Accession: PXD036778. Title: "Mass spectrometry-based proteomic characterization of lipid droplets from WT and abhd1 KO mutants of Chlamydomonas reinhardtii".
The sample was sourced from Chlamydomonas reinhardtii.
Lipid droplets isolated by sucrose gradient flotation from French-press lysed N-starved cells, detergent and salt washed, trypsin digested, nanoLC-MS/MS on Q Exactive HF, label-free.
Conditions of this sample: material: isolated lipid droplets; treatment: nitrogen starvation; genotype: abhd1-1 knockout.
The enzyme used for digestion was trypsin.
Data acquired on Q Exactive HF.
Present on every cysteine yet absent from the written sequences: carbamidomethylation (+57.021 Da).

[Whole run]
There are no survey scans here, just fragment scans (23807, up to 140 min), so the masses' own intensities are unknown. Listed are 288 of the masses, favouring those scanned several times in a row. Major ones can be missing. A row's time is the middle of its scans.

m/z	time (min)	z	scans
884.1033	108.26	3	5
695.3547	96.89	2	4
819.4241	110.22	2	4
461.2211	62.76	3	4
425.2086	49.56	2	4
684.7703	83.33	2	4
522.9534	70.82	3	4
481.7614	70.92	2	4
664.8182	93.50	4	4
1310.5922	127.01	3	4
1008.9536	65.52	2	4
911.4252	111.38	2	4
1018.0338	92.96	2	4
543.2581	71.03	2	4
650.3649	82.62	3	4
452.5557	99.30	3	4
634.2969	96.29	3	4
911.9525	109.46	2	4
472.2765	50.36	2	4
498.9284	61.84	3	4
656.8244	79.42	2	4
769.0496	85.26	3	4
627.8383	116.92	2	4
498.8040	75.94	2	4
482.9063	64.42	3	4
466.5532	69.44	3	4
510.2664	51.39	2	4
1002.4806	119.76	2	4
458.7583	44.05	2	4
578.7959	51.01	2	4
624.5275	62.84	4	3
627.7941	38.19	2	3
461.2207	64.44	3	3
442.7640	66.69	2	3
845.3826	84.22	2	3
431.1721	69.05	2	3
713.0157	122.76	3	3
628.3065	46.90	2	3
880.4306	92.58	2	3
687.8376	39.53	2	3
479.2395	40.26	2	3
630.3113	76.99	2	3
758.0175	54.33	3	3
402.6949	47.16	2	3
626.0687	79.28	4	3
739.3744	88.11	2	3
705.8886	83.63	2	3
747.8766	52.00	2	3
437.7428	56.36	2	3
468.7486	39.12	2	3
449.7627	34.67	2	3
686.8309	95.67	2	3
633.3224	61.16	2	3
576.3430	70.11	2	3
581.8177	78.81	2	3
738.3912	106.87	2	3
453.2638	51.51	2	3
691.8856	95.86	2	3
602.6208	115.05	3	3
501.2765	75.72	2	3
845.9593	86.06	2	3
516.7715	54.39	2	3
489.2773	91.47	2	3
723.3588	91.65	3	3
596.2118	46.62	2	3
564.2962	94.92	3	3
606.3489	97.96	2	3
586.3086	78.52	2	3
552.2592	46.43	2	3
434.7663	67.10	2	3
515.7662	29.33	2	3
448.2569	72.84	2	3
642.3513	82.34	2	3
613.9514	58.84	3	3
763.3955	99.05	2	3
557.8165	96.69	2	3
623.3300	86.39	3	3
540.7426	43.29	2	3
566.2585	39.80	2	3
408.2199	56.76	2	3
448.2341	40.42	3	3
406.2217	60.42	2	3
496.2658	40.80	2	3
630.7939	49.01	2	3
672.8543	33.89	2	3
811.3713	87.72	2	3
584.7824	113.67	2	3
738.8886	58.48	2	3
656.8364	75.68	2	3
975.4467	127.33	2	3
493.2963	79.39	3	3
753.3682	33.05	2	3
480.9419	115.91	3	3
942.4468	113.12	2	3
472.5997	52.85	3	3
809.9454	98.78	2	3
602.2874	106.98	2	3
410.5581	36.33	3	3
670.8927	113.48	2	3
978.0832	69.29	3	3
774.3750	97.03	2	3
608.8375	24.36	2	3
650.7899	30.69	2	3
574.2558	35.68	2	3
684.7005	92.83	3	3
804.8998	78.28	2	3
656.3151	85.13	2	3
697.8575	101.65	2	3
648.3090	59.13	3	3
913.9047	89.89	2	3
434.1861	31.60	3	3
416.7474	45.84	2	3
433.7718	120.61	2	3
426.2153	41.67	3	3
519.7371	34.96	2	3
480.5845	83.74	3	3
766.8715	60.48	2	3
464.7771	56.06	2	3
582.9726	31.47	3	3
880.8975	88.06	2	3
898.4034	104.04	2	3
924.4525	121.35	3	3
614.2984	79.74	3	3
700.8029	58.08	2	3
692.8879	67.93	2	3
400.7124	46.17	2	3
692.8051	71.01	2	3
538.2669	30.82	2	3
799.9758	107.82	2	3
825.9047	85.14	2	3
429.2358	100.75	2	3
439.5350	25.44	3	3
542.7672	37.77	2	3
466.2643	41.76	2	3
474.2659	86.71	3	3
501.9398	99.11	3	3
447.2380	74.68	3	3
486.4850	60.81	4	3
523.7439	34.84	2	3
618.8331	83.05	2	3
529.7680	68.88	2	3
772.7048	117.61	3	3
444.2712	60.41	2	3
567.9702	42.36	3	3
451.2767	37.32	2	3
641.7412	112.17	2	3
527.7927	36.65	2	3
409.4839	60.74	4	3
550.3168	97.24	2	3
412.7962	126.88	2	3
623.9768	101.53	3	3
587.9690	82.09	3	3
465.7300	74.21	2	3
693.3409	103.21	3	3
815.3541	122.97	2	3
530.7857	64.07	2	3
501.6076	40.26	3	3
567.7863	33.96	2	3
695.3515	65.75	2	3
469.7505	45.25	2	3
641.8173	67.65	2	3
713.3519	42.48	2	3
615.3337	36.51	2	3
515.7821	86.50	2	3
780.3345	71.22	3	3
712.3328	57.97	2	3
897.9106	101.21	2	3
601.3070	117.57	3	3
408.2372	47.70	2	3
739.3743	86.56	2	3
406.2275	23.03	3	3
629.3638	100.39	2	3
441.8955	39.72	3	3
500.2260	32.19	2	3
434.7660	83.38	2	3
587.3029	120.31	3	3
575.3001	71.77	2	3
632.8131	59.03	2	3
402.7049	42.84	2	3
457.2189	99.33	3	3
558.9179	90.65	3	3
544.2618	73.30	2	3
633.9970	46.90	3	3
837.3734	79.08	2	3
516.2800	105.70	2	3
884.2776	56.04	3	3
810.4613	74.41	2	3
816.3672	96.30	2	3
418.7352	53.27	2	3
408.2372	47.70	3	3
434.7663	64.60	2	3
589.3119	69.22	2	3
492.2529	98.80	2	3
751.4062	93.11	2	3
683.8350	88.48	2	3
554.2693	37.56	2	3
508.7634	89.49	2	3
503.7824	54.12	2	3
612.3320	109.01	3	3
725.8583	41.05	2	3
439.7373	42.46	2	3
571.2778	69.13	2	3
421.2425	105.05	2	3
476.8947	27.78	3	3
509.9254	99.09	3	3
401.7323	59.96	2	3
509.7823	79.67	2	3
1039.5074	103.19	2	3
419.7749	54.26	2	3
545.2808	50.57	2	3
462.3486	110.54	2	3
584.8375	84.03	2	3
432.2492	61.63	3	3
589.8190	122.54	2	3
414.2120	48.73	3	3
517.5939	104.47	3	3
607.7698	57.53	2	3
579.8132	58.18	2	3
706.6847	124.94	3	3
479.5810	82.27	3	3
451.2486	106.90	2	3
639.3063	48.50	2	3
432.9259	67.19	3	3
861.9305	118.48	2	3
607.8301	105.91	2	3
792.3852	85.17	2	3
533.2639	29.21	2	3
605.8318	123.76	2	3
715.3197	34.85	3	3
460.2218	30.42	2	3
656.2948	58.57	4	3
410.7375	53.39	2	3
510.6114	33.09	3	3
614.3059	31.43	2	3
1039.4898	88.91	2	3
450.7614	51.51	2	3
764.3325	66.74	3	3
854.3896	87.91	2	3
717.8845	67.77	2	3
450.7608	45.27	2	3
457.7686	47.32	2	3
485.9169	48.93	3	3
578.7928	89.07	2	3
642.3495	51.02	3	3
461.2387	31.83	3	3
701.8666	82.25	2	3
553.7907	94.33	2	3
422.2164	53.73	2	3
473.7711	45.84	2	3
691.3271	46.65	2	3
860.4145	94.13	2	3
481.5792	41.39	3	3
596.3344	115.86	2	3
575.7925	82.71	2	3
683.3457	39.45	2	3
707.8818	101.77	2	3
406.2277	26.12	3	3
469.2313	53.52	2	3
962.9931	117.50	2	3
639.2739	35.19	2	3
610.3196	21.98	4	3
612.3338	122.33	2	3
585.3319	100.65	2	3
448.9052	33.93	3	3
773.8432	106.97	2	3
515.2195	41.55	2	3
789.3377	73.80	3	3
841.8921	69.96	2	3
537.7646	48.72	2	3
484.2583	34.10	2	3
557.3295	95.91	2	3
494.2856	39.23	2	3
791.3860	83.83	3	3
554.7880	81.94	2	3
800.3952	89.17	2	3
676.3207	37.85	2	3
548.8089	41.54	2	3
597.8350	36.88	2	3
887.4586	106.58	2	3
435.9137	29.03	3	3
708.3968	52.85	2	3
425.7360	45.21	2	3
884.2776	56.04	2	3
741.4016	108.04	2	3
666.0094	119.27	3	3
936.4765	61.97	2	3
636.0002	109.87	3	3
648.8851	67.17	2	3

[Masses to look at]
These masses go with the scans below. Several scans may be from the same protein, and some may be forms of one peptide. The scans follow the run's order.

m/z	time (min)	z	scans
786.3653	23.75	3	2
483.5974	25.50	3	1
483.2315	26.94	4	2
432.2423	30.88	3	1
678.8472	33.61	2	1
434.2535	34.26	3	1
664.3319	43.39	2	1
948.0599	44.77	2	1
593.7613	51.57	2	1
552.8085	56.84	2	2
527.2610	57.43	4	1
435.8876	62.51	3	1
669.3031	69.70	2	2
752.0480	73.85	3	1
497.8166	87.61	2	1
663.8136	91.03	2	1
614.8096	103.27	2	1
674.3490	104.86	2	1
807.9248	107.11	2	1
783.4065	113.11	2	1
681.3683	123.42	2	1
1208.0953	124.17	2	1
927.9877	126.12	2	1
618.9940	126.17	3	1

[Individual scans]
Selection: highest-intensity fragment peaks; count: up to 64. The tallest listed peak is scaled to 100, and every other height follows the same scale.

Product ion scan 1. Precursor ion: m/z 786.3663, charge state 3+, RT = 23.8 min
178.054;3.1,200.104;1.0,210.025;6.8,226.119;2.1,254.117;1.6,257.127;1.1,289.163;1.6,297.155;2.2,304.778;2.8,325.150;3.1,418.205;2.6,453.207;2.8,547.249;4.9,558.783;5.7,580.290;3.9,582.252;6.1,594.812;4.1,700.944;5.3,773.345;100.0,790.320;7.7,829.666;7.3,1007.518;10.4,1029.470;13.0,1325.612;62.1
Top candidate: (pyro)-QAAAQEAHGGKPAGAGAQPEEEGGR [90%]
Source protein: AB hydrolase-1 domain-containing protein (CHLRE_16g673553v5, A0A2K3CVL0)
Annotated peaks: 200.104 (internal-AQ) | 226.119 (a3) | 254.117 (b3) | 257.127 (internal-GAQ) | 289.163 (y3) | 297.155 (a4) | 325.150 (b4) | 418.205 (y4) | 453.207 (b5) | 547.249 (y5) | 582.252 (b6) | 773.345 (y7) | 1029.470 (y10) | 1325.612 (y14)

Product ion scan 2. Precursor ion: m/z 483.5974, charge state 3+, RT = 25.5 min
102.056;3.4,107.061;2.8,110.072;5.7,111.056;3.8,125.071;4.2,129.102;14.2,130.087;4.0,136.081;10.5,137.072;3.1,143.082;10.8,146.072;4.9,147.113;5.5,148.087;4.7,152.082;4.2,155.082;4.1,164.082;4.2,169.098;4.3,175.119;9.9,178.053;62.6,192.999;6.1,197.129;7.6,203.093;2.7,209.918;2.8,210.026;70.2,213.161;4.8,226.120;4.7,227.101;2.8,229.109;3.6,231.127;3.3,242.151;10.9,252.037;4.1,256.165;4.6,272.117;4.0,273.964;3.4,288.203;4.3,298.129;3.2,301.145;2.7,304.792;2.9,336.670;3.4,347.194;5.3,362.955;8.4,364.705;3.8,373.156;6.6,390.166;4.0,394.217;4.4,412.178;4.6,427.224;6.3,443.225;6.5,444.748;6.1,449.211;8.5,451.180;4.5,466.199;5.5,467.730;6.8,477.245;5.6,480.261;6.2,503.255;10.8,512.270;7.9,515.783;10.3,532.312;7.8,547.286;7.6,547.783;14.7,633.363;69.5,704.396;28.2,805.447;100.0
Top candidate: AAVLAAM(ox)TATGKAEK [99%]
Source protein: Long-chain-fatty-acid--CoA ligase (CHLRE_03g182050v5, A8JH58)
Annotated peaks: 102.056 (Imm-E) | 125.071 (b2-H2O) | 129.102 (y1-H2O) | 130.087 (y1-NH3) | 143.082 (b2) | 147.113 (y1) | 213.161 (internal-VL) | 242.151 (b3) | 256.165 (internal-LAA) | 347.194 (y3) | 394.217 (y8-H2O++) | 480.261 (y10-CH4SO++) | 503.255 (y10-H2O++) | 512.270 (y10++) | 515.783 (y11-CH4SO++) | 532.312 (y5) | 547.783 (y11++) | 633.363 (y6) | 704.396 (y7) | 805.447 (y8)

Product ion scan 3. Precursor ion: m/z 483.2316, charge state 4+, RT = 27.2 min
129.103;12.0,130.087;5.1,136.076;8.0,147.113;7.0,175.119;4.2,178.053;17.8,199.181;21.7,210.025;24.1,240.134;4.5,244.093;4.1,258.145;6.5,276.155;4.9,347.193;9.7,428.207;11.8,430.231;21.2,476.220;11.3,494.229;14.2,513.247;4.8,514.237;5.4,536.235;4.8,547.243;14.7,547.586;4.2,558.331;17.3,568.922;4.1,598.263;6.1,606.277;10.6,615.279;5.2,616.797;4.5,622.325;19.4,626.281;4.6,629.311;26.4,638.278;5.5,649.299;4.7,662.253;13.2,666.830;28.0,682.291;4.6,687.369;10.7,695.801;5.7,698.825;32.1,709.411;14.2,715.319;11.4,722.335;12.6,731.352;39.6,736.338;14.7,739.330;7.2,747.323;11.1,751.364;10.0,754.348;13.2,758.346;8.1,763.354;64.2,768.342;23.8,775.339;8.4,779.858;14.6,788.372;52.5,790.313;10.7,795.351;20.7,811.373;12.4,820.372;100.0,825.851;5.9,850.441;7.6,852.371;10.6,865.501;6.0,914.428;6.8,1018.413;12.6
Top candidate: ILNEM(ox)RDQYEKM(ox)AEK [99%]
Source protein: Keratin, type I cytoskeletal 14 (KRT14, P02533, Homo sapiens) (or a close relative), a common contaminant
Annotated peaks: 129.103 (y1-H2O) | 130.087 (y1-NH3) | 136.076 (Imm-Y) | 147.113 (y1) | 199.181 (a2) | 258.145 (y2-H2O) | 276.155 (y2) | 347.193 (y3) | 430.231 (y4-CH4SO) | 476.220 (y4-H2O) | 494.229 (y4) | 606.277 (y14+++) | 622.325 (y5) | 687.369 (y6-CH4SO) | 751.364 (y6) | 763.354 (y12-CH4SO++) | 795.351 (y12++) | 820.372 (y13-CH4SO++) | 852.371 (y13++) | 914.428 (y7)

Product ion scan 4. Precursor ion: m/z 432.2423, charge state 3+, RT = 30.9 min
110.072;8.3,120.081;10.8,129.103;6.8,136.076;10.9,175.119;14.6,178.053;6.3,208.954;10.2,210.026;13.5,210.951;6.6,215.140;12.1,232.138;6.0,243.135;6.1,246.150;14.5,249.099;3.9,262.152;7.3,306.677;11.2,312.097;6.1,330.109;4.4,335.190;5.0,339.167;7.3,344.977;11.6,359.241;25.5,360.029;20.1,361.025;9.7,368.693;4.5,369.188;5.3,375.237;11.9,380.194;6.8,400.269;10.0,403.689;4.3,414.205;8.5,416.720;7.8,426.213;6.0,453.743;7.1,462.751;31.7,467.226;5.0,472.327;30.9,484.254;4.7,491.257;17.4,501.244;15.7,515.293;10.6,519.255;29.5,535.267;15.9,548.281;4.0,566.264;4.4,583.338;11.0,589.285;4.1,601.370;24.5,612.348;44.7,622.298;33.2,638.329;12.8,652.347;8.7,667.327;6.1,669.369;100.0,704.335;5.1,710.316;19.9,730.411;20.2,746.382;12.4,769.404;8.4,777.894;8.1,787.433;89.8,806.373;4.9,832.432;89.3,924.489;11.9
Top candidate: KLEHGEELLAR [99%]
Source protein: NADH dehydrogenase [ubiquinone] 1 beta subcomplex subunit 9 (CHLRE_11g467668v5, Q6UKY8)
Annotated peaks: 110.072 (Imm-H) | 175.119 (y1) | 339.167 (b6-NH3++) | 359.241 (y3) | 380.194 (internal-LEH) | 403.689 (b7-NH3++) | 453.743 (y8-H2O++) | 462.751 (y8++) | 472.327 (y4) | 491.257 (b4-NH3) | 548.281 (b5-NH3) | 601.370 (y5) | 730.411 (y6) | 787.433 (y7) | 806.373 (b7-NH3) | 924.489 (y8)

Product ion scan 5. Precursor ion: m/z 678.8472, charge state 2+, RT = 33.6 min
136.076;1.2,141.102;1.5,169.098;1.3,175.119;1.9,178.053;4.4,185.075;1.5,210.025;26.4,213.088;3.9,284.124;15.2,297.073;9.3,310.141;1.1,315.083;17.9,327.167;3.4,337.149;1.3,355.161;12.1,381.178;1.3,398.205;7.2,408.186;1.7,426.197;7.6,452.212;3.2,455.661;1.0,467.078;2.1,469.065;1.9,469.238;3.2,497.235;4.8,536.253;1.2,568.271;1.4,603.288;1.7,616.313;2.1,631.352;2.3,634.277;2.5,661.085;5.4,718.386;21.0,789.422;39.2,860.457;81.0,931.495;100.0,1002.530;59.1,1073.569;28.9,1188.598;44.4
Top candidate: APDAAAAASNTVAAR [99%]
Source protein: BACK domain-containing protein (CHLRE_16g648650v5, A0A2K3CSP5)
Annotated peaks: 141.102 (a2) | 169.098 (b2) | 175.119 (y1) | 213.088 (internal-PD) | 284.124 (b3) | 327.167 (a4) | 337.149 (b4-H2O) | 355.161 (b4) | 398.205 (a5) | 408.186 (b5-H2O) | 426.197 (b5) | 469.238 (a6) | 497.235 (b6) | 568.271 (b7) | 631.352 (y6) | 718.386 (y7) | 789.422 (y8) | 860.457 (y9) | 931.495 (y10) | 1002.530 (y11) | 1073.569 (y12) | 1188.598 (y13)

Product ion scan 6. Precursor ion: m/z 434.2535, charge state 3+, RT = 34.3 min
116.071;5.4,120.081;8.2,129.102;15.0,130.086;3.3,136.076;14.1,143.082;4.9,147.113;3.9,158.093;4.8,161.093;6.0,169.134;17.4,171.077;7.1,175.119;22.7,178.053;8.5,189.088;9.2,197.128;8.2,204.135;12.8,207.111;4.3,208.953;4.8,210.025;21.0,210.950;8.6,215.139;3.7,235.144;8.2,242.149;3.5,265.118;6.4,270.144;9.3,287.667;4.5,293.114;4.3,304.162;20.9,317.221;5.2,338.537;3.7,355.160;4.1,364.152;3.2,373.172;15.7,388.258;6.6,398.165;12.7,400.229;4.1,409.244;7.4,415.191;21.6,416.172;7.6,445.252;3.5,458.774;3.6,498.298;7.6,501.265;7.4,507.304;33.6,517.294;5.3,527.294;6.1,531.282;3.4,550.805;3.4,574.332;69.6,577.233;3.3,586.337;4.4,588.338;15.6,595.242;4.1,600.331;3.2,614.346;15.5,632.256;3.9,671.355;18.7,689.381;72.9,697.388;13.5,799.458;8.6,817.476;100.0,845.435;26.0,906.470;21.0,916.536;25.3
Top candidate: STVPVKTAEAIGK [99%]
Source protein: UDP-glucose 6-dehydrogenase (CHLRE_06g278185v5, A8J914)
Annotated peaks: 129.102 (y1-H2O) | 130.086 (y1-NH3) | 147.113 (y1) | 161.093 (a2) | 169.134 (internal-VP-CO) | 171.077 (b2-H2O) | 189.088 (b2) | 197.128 (internal-VP) | 204.135 (y2) | 242.149 (internal-AIG) | 270.144 (b3-H2O) | 317.221 (y3) | 338.537 (y10+++) | 373.172 (internal-TAEA) | 388.258 (y4) | 409.244 (y8++) | 458.774 (y9++) | 498.298 (y10-H2O++) | 507.304 (y10++) | 517.294 (y5) | 588.338 (y6) | 689.381 (y7) | 799.458 (y8-H2O) | 817.476 (y8) | 916.536 (y9)

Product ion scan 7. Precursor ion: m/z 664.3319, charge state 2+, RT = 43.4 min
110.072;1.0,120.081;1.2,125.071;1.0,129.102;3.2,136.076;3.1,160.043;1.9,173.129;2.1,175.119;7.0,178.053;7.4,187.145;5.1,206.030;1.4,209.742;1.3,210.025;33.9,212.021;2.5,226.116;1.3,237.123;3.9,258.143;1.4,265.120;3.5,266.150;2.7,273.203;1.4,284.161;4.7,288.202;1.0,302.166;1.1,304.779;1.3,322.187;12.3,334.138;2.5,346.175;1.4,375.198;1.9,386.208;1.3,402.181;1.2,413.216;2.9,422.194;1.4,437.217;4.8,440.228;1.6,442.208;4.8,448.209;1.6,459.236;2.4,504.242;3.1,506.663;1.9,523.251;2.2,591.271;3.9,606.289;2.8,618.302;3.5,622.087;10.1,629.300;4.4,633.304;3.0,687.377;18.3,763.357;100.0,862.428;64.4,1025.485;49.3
Top candidate: LSTYVTASEAER selected as M+1 [99%]
Source protein: BACK domain-containing protein (CHLRE_16g648650v5, A0A2K3CSP5)
Annotated peaks: 136.076 (Imm-Y) | 173.129 (a2) | 175.119 (y1) | 237.123 (internal-TY-CO) | 265.120 (internal-TY) | 284.161 (b3-H2O) | 302.166 (b3) | 375.198 (y3) | 504.242 (y4) | 591.271 (y5) | 763.357 (y7) | 862.428 (y8) | 1025.485 (y9)

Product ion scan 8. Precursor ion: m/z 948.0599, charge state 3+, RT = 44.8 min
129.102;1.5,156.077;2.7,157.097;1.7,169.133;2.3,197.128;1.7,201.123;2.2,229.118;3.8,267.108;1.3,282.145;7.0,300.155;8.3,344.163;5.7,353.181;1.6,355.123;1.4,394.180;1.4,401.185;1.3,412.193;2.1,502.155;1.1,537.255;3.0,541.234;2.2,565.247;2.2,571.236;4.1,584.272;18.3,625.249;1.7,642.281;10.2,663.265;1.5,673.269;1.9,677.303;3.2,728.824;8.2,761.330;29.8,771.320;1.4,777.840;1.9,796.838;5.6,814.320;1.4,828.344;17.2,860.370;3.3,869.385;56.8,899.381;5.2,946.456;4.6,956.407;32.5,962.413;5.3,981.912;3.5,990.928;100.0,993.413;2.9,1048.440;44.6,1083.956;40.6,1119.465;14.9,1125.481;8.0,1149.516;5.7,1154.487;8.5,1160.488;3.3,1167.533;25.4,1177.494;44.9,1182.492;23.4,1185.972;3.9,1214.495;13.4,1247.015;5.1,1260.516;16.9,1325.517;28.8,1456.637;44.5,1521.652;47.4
Top candidate: GVEEGGM(ox)ADGGEPSAEADGVGESEYRDR [90%]
Source protein: Uncharacterized protein (CHLRE_07g325756v5, A0A2K3DJI2)
Annotated peaks: 129.102 (a2) | 157.097 (b2) | 201.123 (internal-VE-CO) | 229.118 (internal-VE) | 571.236 (internal-PSAEAD) | 584.272 (y10++) | 677.303 (y12++) | 869.385 (y16++) | 962.413 (y18++) | 990.928 (y19++) | 1048.440 (y20++) | 1083.956 (y21++) | 1149.516 (y10-H2O) | 1167.533 (y10) | 1182.492 (y24-CH4SO++) | 1214.495 (y24++) | 1325.517 (b27-H2O++)

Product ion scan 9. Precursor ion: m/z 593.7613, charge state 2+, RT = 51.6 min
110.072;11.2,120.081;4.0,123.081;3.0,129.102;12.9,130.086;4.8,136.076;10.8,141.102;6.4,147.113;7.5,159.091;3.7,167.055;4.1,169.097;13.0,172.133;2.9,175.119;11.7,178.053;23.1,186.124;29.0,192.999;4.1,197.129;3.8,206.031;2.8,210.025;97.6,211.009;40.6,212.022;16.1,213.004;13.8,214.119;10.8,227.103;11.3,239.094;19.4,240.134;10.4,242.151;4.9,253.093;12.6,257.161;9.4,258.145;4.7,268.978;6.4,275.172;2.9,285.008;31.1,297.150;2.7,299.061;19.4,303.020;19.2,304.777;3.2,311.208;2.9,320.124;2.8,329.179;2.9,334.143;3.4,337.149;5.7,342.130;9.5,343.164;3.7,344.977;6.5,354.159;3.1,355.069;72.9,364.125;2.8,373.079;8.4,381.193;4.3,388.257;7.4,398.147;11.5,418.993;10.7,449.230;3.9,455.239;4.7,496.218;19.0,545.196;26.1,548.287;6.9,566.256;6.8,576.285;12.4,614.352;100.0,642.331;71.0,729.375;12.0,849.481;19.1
Top candidate: HDYEPPWDK [90%]
Source protein: Transmembrane 9 superfamily member (CHLRE_10g439850v5, A8IIL1)
Annotated peaks: 110.072 (Imm-H) | 129.102 (y1-H2O) | 130.086 (y1-NH3) | 136.076 (Imm-Y) | 147.113 (y1) | 159.091 (Imm-W) | 253.093 (b2) | 398.147 (b3-H2O) | 545.196 (b4) | 642.331 (y5)

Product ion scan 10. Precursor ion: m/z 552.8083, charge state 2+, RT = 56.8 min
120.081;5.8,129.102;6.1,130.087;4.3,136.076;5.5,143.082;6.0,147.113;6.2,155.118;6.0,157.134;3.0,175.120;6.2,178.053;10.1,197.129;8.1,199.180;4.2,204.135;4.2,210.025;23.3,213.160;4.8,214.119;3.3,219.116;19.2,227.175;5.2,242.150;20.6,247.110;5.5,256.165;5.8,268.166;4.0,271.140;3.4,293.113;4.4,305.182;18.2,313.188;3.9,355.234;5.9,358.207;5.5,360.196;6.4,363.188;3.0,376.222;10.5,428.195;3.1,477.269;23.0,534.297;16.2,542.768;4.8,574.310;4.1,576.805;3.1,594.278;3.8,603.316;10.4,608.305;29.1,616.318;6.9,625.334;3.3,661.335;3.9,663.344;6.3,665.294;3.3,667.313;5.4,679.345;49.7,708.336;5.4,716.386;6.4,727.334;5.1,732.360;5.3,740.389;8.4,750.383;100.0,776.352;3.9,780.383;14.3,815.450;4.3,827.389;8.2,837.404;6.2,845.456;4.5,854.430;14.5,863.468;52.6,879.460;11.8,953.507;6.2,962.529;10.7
Against scan 2, the neutral mass is about 344.17 Da lighter. The peaks in common include scan 2's b2, b3 and y1.
Top candidate: AAVLAAMTATGK [99%]
Source protein: Long-chain-fatty-acid--CoA ligase (CHLRE_03g182050v5, A8JH58)
Annotated peaks: 129.102 (y1-H2O) | 130.087 (y1-NH3) | 143.082 (b2) | 147.113 (y1) | 204.135 (y2) | 213.160 (internal-VL) | 242.150 (b3) | 256.165 (internal-LAA) | 305.182 (y3) | 355.234 (b4) | 358.207 (y4-H2O) | 376.222 (y4) | 477.269 (y5) | 608.305 (y6) | 661.335 (y7-H2O) | 679.345 (y7) | 750.383 (y8) | 845.456 (y9-H2O) | 863.468 (y9) | 962.529 (y10)

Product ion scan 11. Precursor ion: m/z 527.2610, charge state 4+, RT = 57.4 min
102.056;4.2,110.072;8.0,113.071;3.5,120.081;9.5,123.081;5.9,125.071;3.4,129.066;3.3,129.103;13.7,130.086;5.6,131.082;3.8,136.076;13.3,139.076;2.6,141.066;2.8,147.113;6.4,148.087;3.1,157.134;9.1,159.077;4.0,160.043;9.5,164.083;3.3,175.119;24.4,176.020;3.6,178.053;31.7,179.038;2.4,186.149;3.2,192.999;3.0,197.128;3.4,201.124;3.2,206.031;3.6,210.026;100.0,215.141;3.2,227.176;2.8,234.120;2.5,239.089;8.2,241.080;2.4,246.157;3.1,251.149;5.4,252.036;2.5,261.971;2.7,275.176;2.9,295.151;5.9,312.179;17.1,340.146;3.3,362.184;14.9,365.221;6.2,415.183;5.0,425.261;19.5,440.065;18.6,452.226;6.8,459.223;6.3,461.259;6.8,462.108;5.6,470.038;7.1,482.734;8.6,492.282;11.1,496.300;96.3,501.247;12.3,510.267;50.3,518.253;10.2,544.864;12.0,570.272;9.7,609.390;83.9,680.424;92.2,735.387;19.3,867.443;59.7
Top candidate: ASGSAHDDKEAEEVALALHR [90%]
Source protein: Calcium uniporter protein C-terminal domain-containing protein (CHLRE_17g729200v5, A0A2K3CQU7)
Annotated peaks: 102.056 (Imm-E) | 110.072 (Imm-H) | 131.082 (a2) | 141.066 (b2-H2O) | 159.077 (b2) | 175.119 (y1) | 295.151 (y2-NH3) | 312.179 (y2) | 425.261 (y3) | 496.300 (y4) | 609.390 (y5) | 680.424 (y6)

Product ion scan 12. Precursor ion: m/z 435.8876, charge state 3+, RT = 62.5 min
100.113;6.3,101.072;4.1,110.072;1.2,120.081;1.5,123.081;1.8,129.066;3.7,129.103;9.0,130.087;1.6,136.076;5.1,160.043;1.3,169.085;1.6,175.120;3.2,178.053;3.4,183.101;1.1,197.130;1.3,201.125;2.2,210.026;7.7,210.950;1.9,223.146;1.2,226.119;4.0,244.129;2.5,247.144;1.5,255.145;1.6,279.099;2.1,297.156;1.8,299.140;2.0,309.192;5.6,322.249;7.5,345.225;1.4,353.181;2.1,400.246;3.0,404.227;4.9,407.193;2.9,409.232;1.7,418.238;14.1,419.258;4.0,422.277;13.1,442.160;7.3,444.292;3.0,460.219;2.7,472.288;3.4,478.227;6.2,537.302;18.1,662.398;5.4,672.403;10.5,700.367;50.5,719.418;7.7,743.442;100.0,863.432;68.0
Top candidate: unidentified

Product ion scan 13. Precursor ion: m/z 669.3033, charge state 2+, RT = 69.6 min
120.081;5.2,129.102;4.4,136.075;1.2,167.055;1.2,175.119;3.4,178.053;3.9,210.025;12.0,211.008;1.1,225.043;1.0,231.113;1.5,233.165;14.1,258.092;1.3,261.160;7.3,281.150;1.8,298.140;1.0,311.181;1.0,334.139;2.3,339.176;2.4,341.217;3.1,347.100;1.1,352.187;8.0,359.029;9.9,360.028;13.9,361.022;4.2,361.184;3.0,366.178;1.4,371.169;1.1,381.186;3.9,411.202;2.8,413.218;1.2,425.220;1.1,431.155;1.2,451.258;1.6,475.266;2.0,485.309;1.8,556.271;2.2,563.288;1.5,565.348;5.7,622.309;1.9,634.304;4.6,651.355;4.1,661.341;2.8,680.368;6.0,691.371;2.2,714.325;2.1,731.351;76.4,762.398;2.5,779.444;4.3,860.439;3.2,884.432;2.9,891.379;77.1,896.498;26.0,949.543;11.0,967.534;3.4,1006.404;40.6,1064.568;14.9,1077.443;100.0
Top candidate: LFADCPCLGER [99%]
Source protein: Long-chain-fatty-acid--CoA ligase (CHLRE_03g182050v5, A8JH58)
Annotated peaks: 120.081 (Imm-F) | 175.119 (y1) | 233.165 (a2) | 258.092 (internal-CP) | 261.160 (b2) | 334.139 (internal-FAD) | 347.100 (internal-ADC) | 361.184 (y3) | 366.178 (y6++) | 634.304 (y5) | 714.325 (y6-NH3) | 731.351 (y6) | 891.379 (y7) | 1006.404 (y8) | 1077.443 (y9)

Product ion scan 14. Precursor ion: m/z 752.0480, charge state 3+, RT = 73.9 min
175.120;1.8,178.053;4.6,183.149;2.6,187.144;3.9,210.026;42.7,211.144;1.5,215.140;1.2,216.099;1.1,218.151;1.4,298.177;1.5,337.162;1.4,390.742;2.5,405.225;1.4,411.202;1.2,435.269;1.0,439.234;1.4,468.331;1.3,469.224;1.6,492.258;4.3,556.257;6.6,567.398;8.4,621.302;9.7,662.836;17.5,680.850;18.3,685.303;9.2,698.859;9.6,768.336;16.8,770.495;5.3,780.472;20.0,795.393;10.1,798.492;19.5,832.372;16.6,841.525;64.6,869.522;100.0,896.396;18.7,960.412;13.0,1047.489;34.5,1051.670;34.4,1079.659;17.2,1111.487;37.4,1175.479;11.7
Top candidate: VRVLVSGSAPLSQQM(ox)ESFM(ox)R [90%]
Source protein: Long-chain-fatty-acid--CoA ligase (CHLRE_03g182050v5, A8JH58)
Annotated peaks: 175.120 (y1) | 216.099 (internal-GSA) | 298.177 (internal-PLS) | 390.742 (b8-H2O++) | 405.225 (y3-CH4SO) | 435.269 (b9++) | 468.331 (b4) | 469.224 (y3) | 492.258 (y4-CH4SO) | 556.257 (y4) | 567.398 (b5) | 621.302 (y5-CH4SO) | 685.303 (y5) | 768.336 (y6-CH4SO) | 770.495 (a8) | 780.472 (b8-H2O) | 798.492 (b8) | 841.525 (a9) | 869.522 (b9) | 896.396 (y7-CH4SO) | 1051.670 (a11) | 1079.659 (b11) | 1111.487 (y9-CH4SO) | 1175.479 (y9)

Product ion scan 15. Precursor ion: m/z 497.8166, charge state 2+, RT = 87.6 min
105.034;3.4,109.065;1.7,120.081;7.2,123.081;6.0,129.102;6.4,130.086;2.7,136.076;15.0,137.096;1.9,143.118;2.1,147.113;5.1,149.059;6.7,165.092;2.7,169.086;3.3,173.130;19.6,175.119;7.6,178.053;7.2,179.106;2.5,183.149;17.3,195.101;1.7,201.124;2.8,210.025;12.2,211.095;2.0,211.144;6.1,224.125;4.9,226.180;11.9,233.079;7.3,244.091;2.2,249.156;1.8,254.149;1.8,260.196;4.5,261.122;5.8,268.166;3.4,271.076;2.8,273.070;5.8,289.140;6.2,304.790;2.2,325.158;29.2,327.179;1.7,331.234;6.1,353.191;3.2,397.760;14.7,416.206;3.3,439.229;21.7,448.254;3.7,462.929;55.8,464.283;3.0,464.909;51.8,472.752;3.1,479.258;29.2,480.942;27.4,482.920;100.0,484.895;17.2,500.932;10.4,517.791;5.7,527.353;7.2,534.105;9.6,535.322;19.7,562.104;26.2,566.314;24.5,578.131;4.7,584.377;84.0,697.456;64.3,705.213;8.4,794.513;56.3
Top candidate: SIPLGPVALK [99%]
Source protein: Uncharacterized protein (CHLRE_02g093350v5, A0A2K3E1E9)
Annotated peaks: 129.102 (y1-H2O) | 130.086 (y1-NH3) | 147.113 (y1) | 173.130 (a2) | 201.124 (b2) | 254.149 (internal-GPV) | 260.196 (y2) | 268.166 (internal-PLG) | 331.234 (y3) | 397.760 (y8++) | 527.353 (y5) | 535.322 (internal-PLGPVA) | 584.377 (y6) | 697.456 (y7) | 794.513 (y8)

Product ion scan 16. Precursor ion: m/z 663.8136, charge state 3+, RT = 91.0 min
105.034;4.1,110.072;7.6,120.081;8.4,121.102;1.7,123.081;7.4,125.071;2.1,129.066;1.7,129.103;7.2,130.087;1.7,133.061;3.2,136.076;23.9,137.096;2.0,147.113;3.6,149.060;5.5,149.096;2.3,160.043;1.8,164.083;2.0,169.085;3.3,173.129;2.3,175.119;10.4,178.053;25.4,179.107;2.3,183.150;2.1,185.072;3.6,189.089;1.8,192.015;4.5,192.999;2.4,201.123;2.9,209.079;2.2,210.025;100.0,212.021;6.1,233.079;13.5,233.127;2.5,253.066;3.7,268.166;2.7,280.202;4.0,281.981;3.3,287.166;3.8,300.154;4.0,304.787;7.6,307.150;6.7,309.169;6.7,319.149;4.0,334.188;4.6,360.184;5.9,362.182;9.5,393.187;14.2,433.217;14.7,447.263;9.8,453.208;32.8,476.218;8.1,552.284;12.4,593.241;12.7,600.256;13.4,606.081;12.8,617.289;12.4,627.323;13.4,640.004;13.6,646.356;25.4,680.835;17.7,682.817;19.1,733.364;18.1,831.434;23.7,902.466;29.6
Top candidate: no peptide assigned

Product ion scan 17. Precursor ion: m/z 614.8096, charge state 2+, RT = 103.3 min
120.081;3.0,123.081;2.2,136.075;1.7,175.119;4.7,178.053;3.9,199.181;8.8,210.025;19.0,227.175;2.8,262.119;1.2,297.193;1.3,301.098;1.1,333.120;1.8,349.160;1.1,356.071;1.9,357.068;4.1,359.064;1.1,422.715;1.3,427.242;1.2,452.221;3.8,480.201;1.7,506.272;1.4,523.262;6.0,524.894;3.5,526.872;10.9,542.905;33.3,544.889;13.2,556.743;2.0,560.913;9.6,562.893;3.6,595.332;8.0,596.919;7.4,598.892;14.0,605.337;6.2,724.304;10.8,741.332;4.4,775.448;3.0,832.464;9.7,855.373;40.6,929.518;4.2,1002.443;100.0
Top candidate: LIFNW(diox)AYNR [90%]
Source protein: Long-chain-fatty-acid--CoA ligase (CHLRE_03g182050v5, A8JH58)
Annotated peaks: 120.081 (Imm-F) | 136.075 (Imm-Y) | 175.119 (y1) | 199.181 (a2) | 227.175 (b2) | 262.119 (internal-FN) | 333.120 (internal-NW(diox)) | 452.221 (y3) | 523.262 (y4) | 724.304 (y5-NH3) | 741.332 (y5) | 855.373 (y6) | 1002.443 (y7)

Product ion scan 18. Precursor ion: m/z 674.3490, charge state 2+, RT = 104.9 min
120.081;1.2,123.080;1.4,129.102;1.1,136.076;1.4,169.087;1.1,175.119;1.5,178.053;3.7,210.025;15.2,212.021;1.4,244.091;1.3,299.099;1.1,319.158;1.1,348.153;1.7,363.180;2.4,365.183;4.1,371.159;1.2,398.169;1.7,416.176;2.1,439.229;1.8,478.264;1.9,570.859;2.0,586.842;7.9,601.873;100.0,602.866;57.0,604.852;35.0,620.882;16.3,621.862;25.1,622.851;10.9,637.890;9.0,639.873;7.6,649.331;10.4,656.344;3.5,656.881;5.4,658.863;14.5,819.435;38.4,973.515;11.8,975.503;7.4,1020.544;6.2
Top candidate: VDNSIGLGNLW(diox)K [35%]; alternatively other [65%]
Source protein: Uncharacterized protein (CHLRE_06g296500v5, A8IPD5), if the peptide is right
Annotated peaks: 129.102 (y1-H2O) | 348.153 (y2-NH3) | 365.183 (y2) | 398.169 (b4-H2O) | 416.176 (b4) | 478.264 (y3) | 649.331 (y5) | 819.435 (y7)

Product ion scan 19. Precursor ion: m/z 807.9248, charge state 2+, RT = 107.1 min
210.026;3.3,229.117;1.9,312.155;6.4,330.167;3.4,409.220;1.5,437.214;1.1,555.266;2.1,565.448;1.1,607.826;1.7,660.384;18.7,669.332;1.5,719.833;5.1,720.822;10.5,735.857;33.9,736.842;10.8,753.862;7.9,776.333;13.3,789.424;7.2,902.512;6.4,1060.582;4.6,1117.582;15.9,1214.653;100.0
Top candidate: IDTAPGSALEPQLFR [99%]
Source protein: Prolyl endopeptidase (CHLRE_12g541800v5, A0A2K3D6V6)
Annotated peaks: 229.117 (b2) | 312.155 (b3-H2O) | 330.167 (b3) | 607.826 (y11++) | 660.384 (y5) | 789.424 (y6) | 902.512 (y7) | 1060.582 (y9) | 1117.582 (y10) | 1214.653 (y11)

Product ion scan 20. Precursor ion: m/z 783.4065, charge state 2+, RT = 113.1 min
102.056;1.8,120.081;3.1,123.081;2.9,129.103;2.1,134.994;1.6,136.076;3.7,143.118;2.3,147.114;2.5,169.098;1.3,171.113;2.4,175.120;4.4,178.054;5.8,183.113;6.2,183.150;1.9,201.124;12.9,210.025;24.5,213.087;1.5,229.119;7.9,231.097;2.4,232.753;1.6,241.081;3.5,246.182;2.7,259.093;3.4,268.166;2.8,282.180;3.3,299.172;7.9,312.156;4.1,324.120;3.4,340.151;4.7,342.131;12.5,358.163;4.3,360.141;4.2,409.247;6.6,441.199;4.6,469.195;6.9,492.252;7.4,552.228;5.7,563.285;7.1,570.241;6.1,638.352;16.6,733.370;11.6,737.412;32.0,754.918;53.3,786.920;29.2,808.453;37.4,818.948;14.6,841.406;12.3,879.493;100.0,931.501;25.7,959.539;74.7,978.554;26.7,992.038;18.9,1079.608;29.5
Top candidate: EVEETVAAVASAYVK [99%]
Source protein: Long-chain-fatty-acid--CoA ligase (CHLRE_03g182050v5, A8JH58)
Annotated peaks: 102.056 (a1) | 129.103 (y1-H2O) | 136.076 (Imm-Y) | 143.118 (internal-VA-CO) | 147.114 (y1) | 171.113 (internal-VA) | 201.124 (a2) | 213.087 (internal-ET-H2O) | 229.119 (b2) | 231.097 (internal-ET) | 241.081 (internal-EE-H2O) | 246.182 (y2) | 259.093 (internal-EE) | 340.151 (b3-H2O) | 342.131 (internal-EET-H2O) | 358.163 (b3) | 360.141 (internal-EET) | 409.247 (y3) | 469.195 (b4-H2O) | 570.241 (b5-H2O) | 638.352 (y6) | 737.412 (y7) | 808.453 (y8) | 879.493 (y9) | 978.554 (y10) | 1079.608 (y11)

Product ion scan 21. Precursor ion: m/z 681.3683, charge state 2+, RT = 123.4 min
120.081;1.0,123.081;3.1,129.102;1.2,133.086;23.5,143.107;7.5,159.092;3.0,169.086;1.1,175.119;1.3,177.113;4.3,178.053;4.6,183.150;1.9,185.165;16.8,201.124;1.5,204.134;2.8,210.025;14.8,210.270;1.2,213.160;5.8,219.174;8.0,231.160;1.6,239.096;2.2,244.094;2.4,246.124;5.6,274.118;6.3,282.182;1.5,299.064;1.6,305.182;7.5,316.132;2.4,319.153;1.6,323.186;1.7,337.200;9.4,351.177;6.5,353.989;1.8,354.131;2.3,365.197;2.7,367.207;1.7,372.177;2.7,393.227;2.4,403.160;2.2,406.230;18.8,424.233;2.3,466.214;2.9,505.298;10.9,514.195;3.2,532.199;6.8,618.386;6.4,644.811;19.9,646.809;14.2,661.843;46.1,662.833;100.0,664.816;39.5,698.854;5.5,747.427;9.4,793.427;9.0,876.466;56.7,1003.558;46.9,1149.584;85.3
Top candidate: VLSWEELVTTGK [99%]
Source protein: Long-chain-fatty-acid--CoA ligase (CHLRE_03g182050v5, A8JH58)
Annotated peaks: 129.102 (y1-H2O) | 159.092 (Imm-W) | 185.165 (a2) | 204.134 (y2) | 213.160 (b2) | 282.182 (b3-H2O) | 305.182 (y3) | 372.177 (internal-EEL) | 403.160 (internal-SWE) | 406.230 (y4) | 505.298 (y5) | 618.386 (y6) | 747.427 (y7) | 876.466 (y8) | 1149.584 (y10)

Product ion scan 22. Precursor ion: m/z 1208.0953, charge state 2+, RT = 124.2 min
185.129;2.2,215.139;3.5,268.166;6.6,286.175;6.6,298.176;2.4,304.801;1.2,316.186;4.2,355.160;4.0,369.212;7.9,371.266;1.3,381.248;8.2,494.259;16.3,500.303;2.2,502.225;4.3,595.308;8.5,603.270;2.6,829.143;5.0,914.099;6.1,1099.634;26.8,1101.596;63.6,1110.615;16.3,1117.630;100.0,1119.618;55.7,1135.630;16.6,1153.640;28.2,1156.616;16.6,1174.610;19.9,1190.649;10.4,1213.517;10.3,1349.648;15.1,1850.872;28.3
Top candidate: AITLTPEQFTVENDLM(ox)TPSYK selected as M+1 [90%]
Source protein: Long-chain-fatty-acid--CoA ligase (CHLRE_03g182050v5, A8JH58)
Annotated peaks: 185.129 (b2) | 268.166 (b3-H2O) | 286.175 (b3) | 381.248 (b4-H2O) | 494.259 (y4) | 500.303 (b5) | 595.308 (y5) | 1213.517 (y10) | 1349.648 (y12-CH4SO) | 1850.872 (y16-CH4SO)

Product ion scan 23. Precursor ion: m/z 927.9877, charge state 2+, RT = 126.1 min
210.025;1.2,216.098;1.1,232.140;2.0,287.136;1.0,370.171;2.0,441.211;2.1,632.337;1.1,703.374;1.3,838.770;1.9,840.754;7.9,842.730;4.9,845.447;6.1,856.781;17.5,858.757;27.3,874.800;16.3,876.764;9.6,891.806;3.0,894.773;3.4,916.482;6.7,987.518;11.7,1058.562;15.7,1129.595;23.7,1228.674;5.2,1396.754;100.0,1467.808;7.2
Top candidate: TNATAPAVAAAAAAAATLDGR [99%]
Source protein: Uncharacterized protein (CHLRE_07g325756v5, A0A2K3DJI2)
Annotated peaks: 216.098 (b2) | 232.140 (y2) | 287.136 (b3) | 370.171 (b4-H2O) | 441.211 (b5-H2O) | 632.337 (y6) | 703.374 (y7) | 845.447 (y9) | 916.482 (y10) | 987.518 (y11) | 1058.562 (y12) | 1129.595 (y13) | 1228.674 (y14) | 1396.754 (y16) | 1467.808 (y17)

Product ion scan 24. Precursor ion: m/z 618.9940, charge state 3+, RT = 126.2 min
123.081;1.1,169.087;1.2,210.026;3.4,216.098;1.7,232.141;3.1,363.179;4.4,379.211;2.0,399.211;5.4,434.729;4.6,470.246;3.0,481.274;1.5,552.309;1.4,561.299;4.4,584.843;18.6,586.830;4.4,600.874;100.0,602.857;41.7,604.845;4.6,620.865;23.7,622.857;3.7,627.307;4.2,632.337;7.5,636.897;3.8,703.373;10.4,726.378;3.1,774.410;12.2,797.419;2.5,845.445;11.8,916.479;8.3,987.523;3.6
The same neutral mass as scan 23, in a different charge state and at about the same time. Recurring here: scan 23's b2, y2, y6, y7, y9, y10 and y11.
Top candidate: TNATAPAVAAAAAAAATLDGR [99%]
Source protein: Uncharacterized protein (CHLRE_07g325756v5, A0A2K3DJI2)
Annotated peaks: 216.098 (b2) | 232.141 (y2) | 481.274 (internal-PAVAAA) | 561.299 (y5) | 627.307 (b7) | 632.337 (y6) | 703.373 (y7) | 726.378 (b8) | 774.410 (y8) | 797.419 (b9) | 845.445 (y9) | 916.479 (y10) | 987.523 (y11)

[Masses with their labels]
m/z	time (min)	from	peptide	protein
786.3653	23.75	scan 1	(pyro)-QAAAQEAHGGKPAGAGAQPEEEGGR	AB hydrolase-1 domain-containing protein (A0A2K3CVL0)
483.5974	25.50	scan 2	AAVLAAM(ox)TATGKAEK	Long-chain-fatty-acid--CoA ligase (A8JH58)
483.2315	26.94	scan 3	ILNEM(ox)RDQYEKM(ox)AEK	KRT14 of Homo sapiens (or a close relative), a contaminant
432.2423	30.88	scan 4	KLEHGEELLAR	NADH dehydrogenase [ubiquinone] 1 beta subcomplex subunit 9 (Q6UKY8)
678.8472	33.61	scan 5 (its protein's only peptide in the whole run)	APDAAAAASNTVAAR	BACK domain-containing protein (A0A2K3CSP5) (rests on one peptide)
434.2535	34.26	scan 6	STVPVKTAEAIGK	UDP-glucose 6-dehydrogenase (A8J914)
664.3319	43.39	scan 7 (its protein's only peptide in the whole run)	LSTYVTASEAER selected as M+1	BACK domain-containing protein (A0A2K3CSP5) (rests on one peptide)
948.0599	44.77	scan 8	GVEEGGM(ox)ADGGEPSAEADGVGESEYRDR	Uncharacterized protein (A0A2K3DJI2)
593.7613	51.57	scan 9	HDYEPPWDK	Transmembrane 9 superfamily member (A8IIL1)
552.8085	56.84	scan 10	AAVLAAMTATGK	Long-chain-fatty-acid--CoA ligase (A8JH58)
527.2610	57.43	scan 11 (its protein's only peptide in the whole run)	ASGSAHDDKEAEEVALALHR	Calcium uniporter protein C-terminal domain-containing protein (A0A2K3CQU7) (rests on one peptide)
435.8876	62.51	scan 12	unlabelled	-
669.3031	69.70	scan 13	LFADCPCLGER	Long-chain-fatty-acid--CoA ligase (A8JH58)
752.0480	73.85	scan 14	VRVLVSGSAPLSQQM(ox)ESFM(ox)R	Long-chain-fatty-acid--CoA ligase (A8JH58)
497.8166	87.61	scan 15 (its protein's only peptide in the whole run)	SIPLGPVALK	Uncharacterized protein (A0A2K3E1E9) (rests on one peptide)
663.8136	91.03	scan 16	unlabelled	-
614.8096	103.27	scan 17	LIFNW(diox)AYNR	Long-chain-fatty-acid--CoA ligase (A8JH58)
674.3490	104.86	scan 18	VDNSIGLGNLW(diox)K (only a guess)	Uncharacterized protein (A8IPD5), if the peptide is right
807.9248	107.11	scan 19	IDTAPGSALEPQLFR	Prolyl endopeptidase (A0A2K3D6V6)
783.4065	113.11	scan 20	EVEETVAAVASAYVK	Long-chain-fatty-acid--CoA ligase (A8JH58)
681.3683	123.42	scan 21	VLSWEELVTTGK	Long-chain-fatty-acid--CoA ligase (A8JH58)
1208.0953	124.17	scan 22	AITLTPEQFTVENDLM(ox)TPSYK selected as M+1	Long-chain-fatty-acid--CoA ligase (A8JH58)
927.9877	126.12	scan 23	TNATAPAVAAAAAAAATLDGR	Uncharacterized protein (A0A2K3DJI2)
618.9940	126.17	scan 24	TNATAPAVAAAAAAAATLDGR	Uncharacterized protein (A0A2K3DJI2)

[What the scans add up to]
- Scans 2, 10, 13, 14, 17, 20, 21 and 22: 8 peptides of Long-chain-fatty-acid--CoA ligase (CHLRE_03g182050v5, A8JH58). These scans cover residues 45-55, 72-86, 191-202, 338-346, 380-399, 587-601 and 610-630 of its 667 residues.
- Scans 5 and 7: 2 peptides of BACK domain-containing protein (CHLRE_16g648650v5, A0A2K3CSP5). These scans cover residues 412-423 and 631-645 of its 665 residues.
- Scans 8, 23 and 24: 2 peptides of Uncharacterized protein (CHLRE_07g325756v5, A0A2K3DJI2). These scans cover residues 469-496 and 649-669 of its 1643 residues.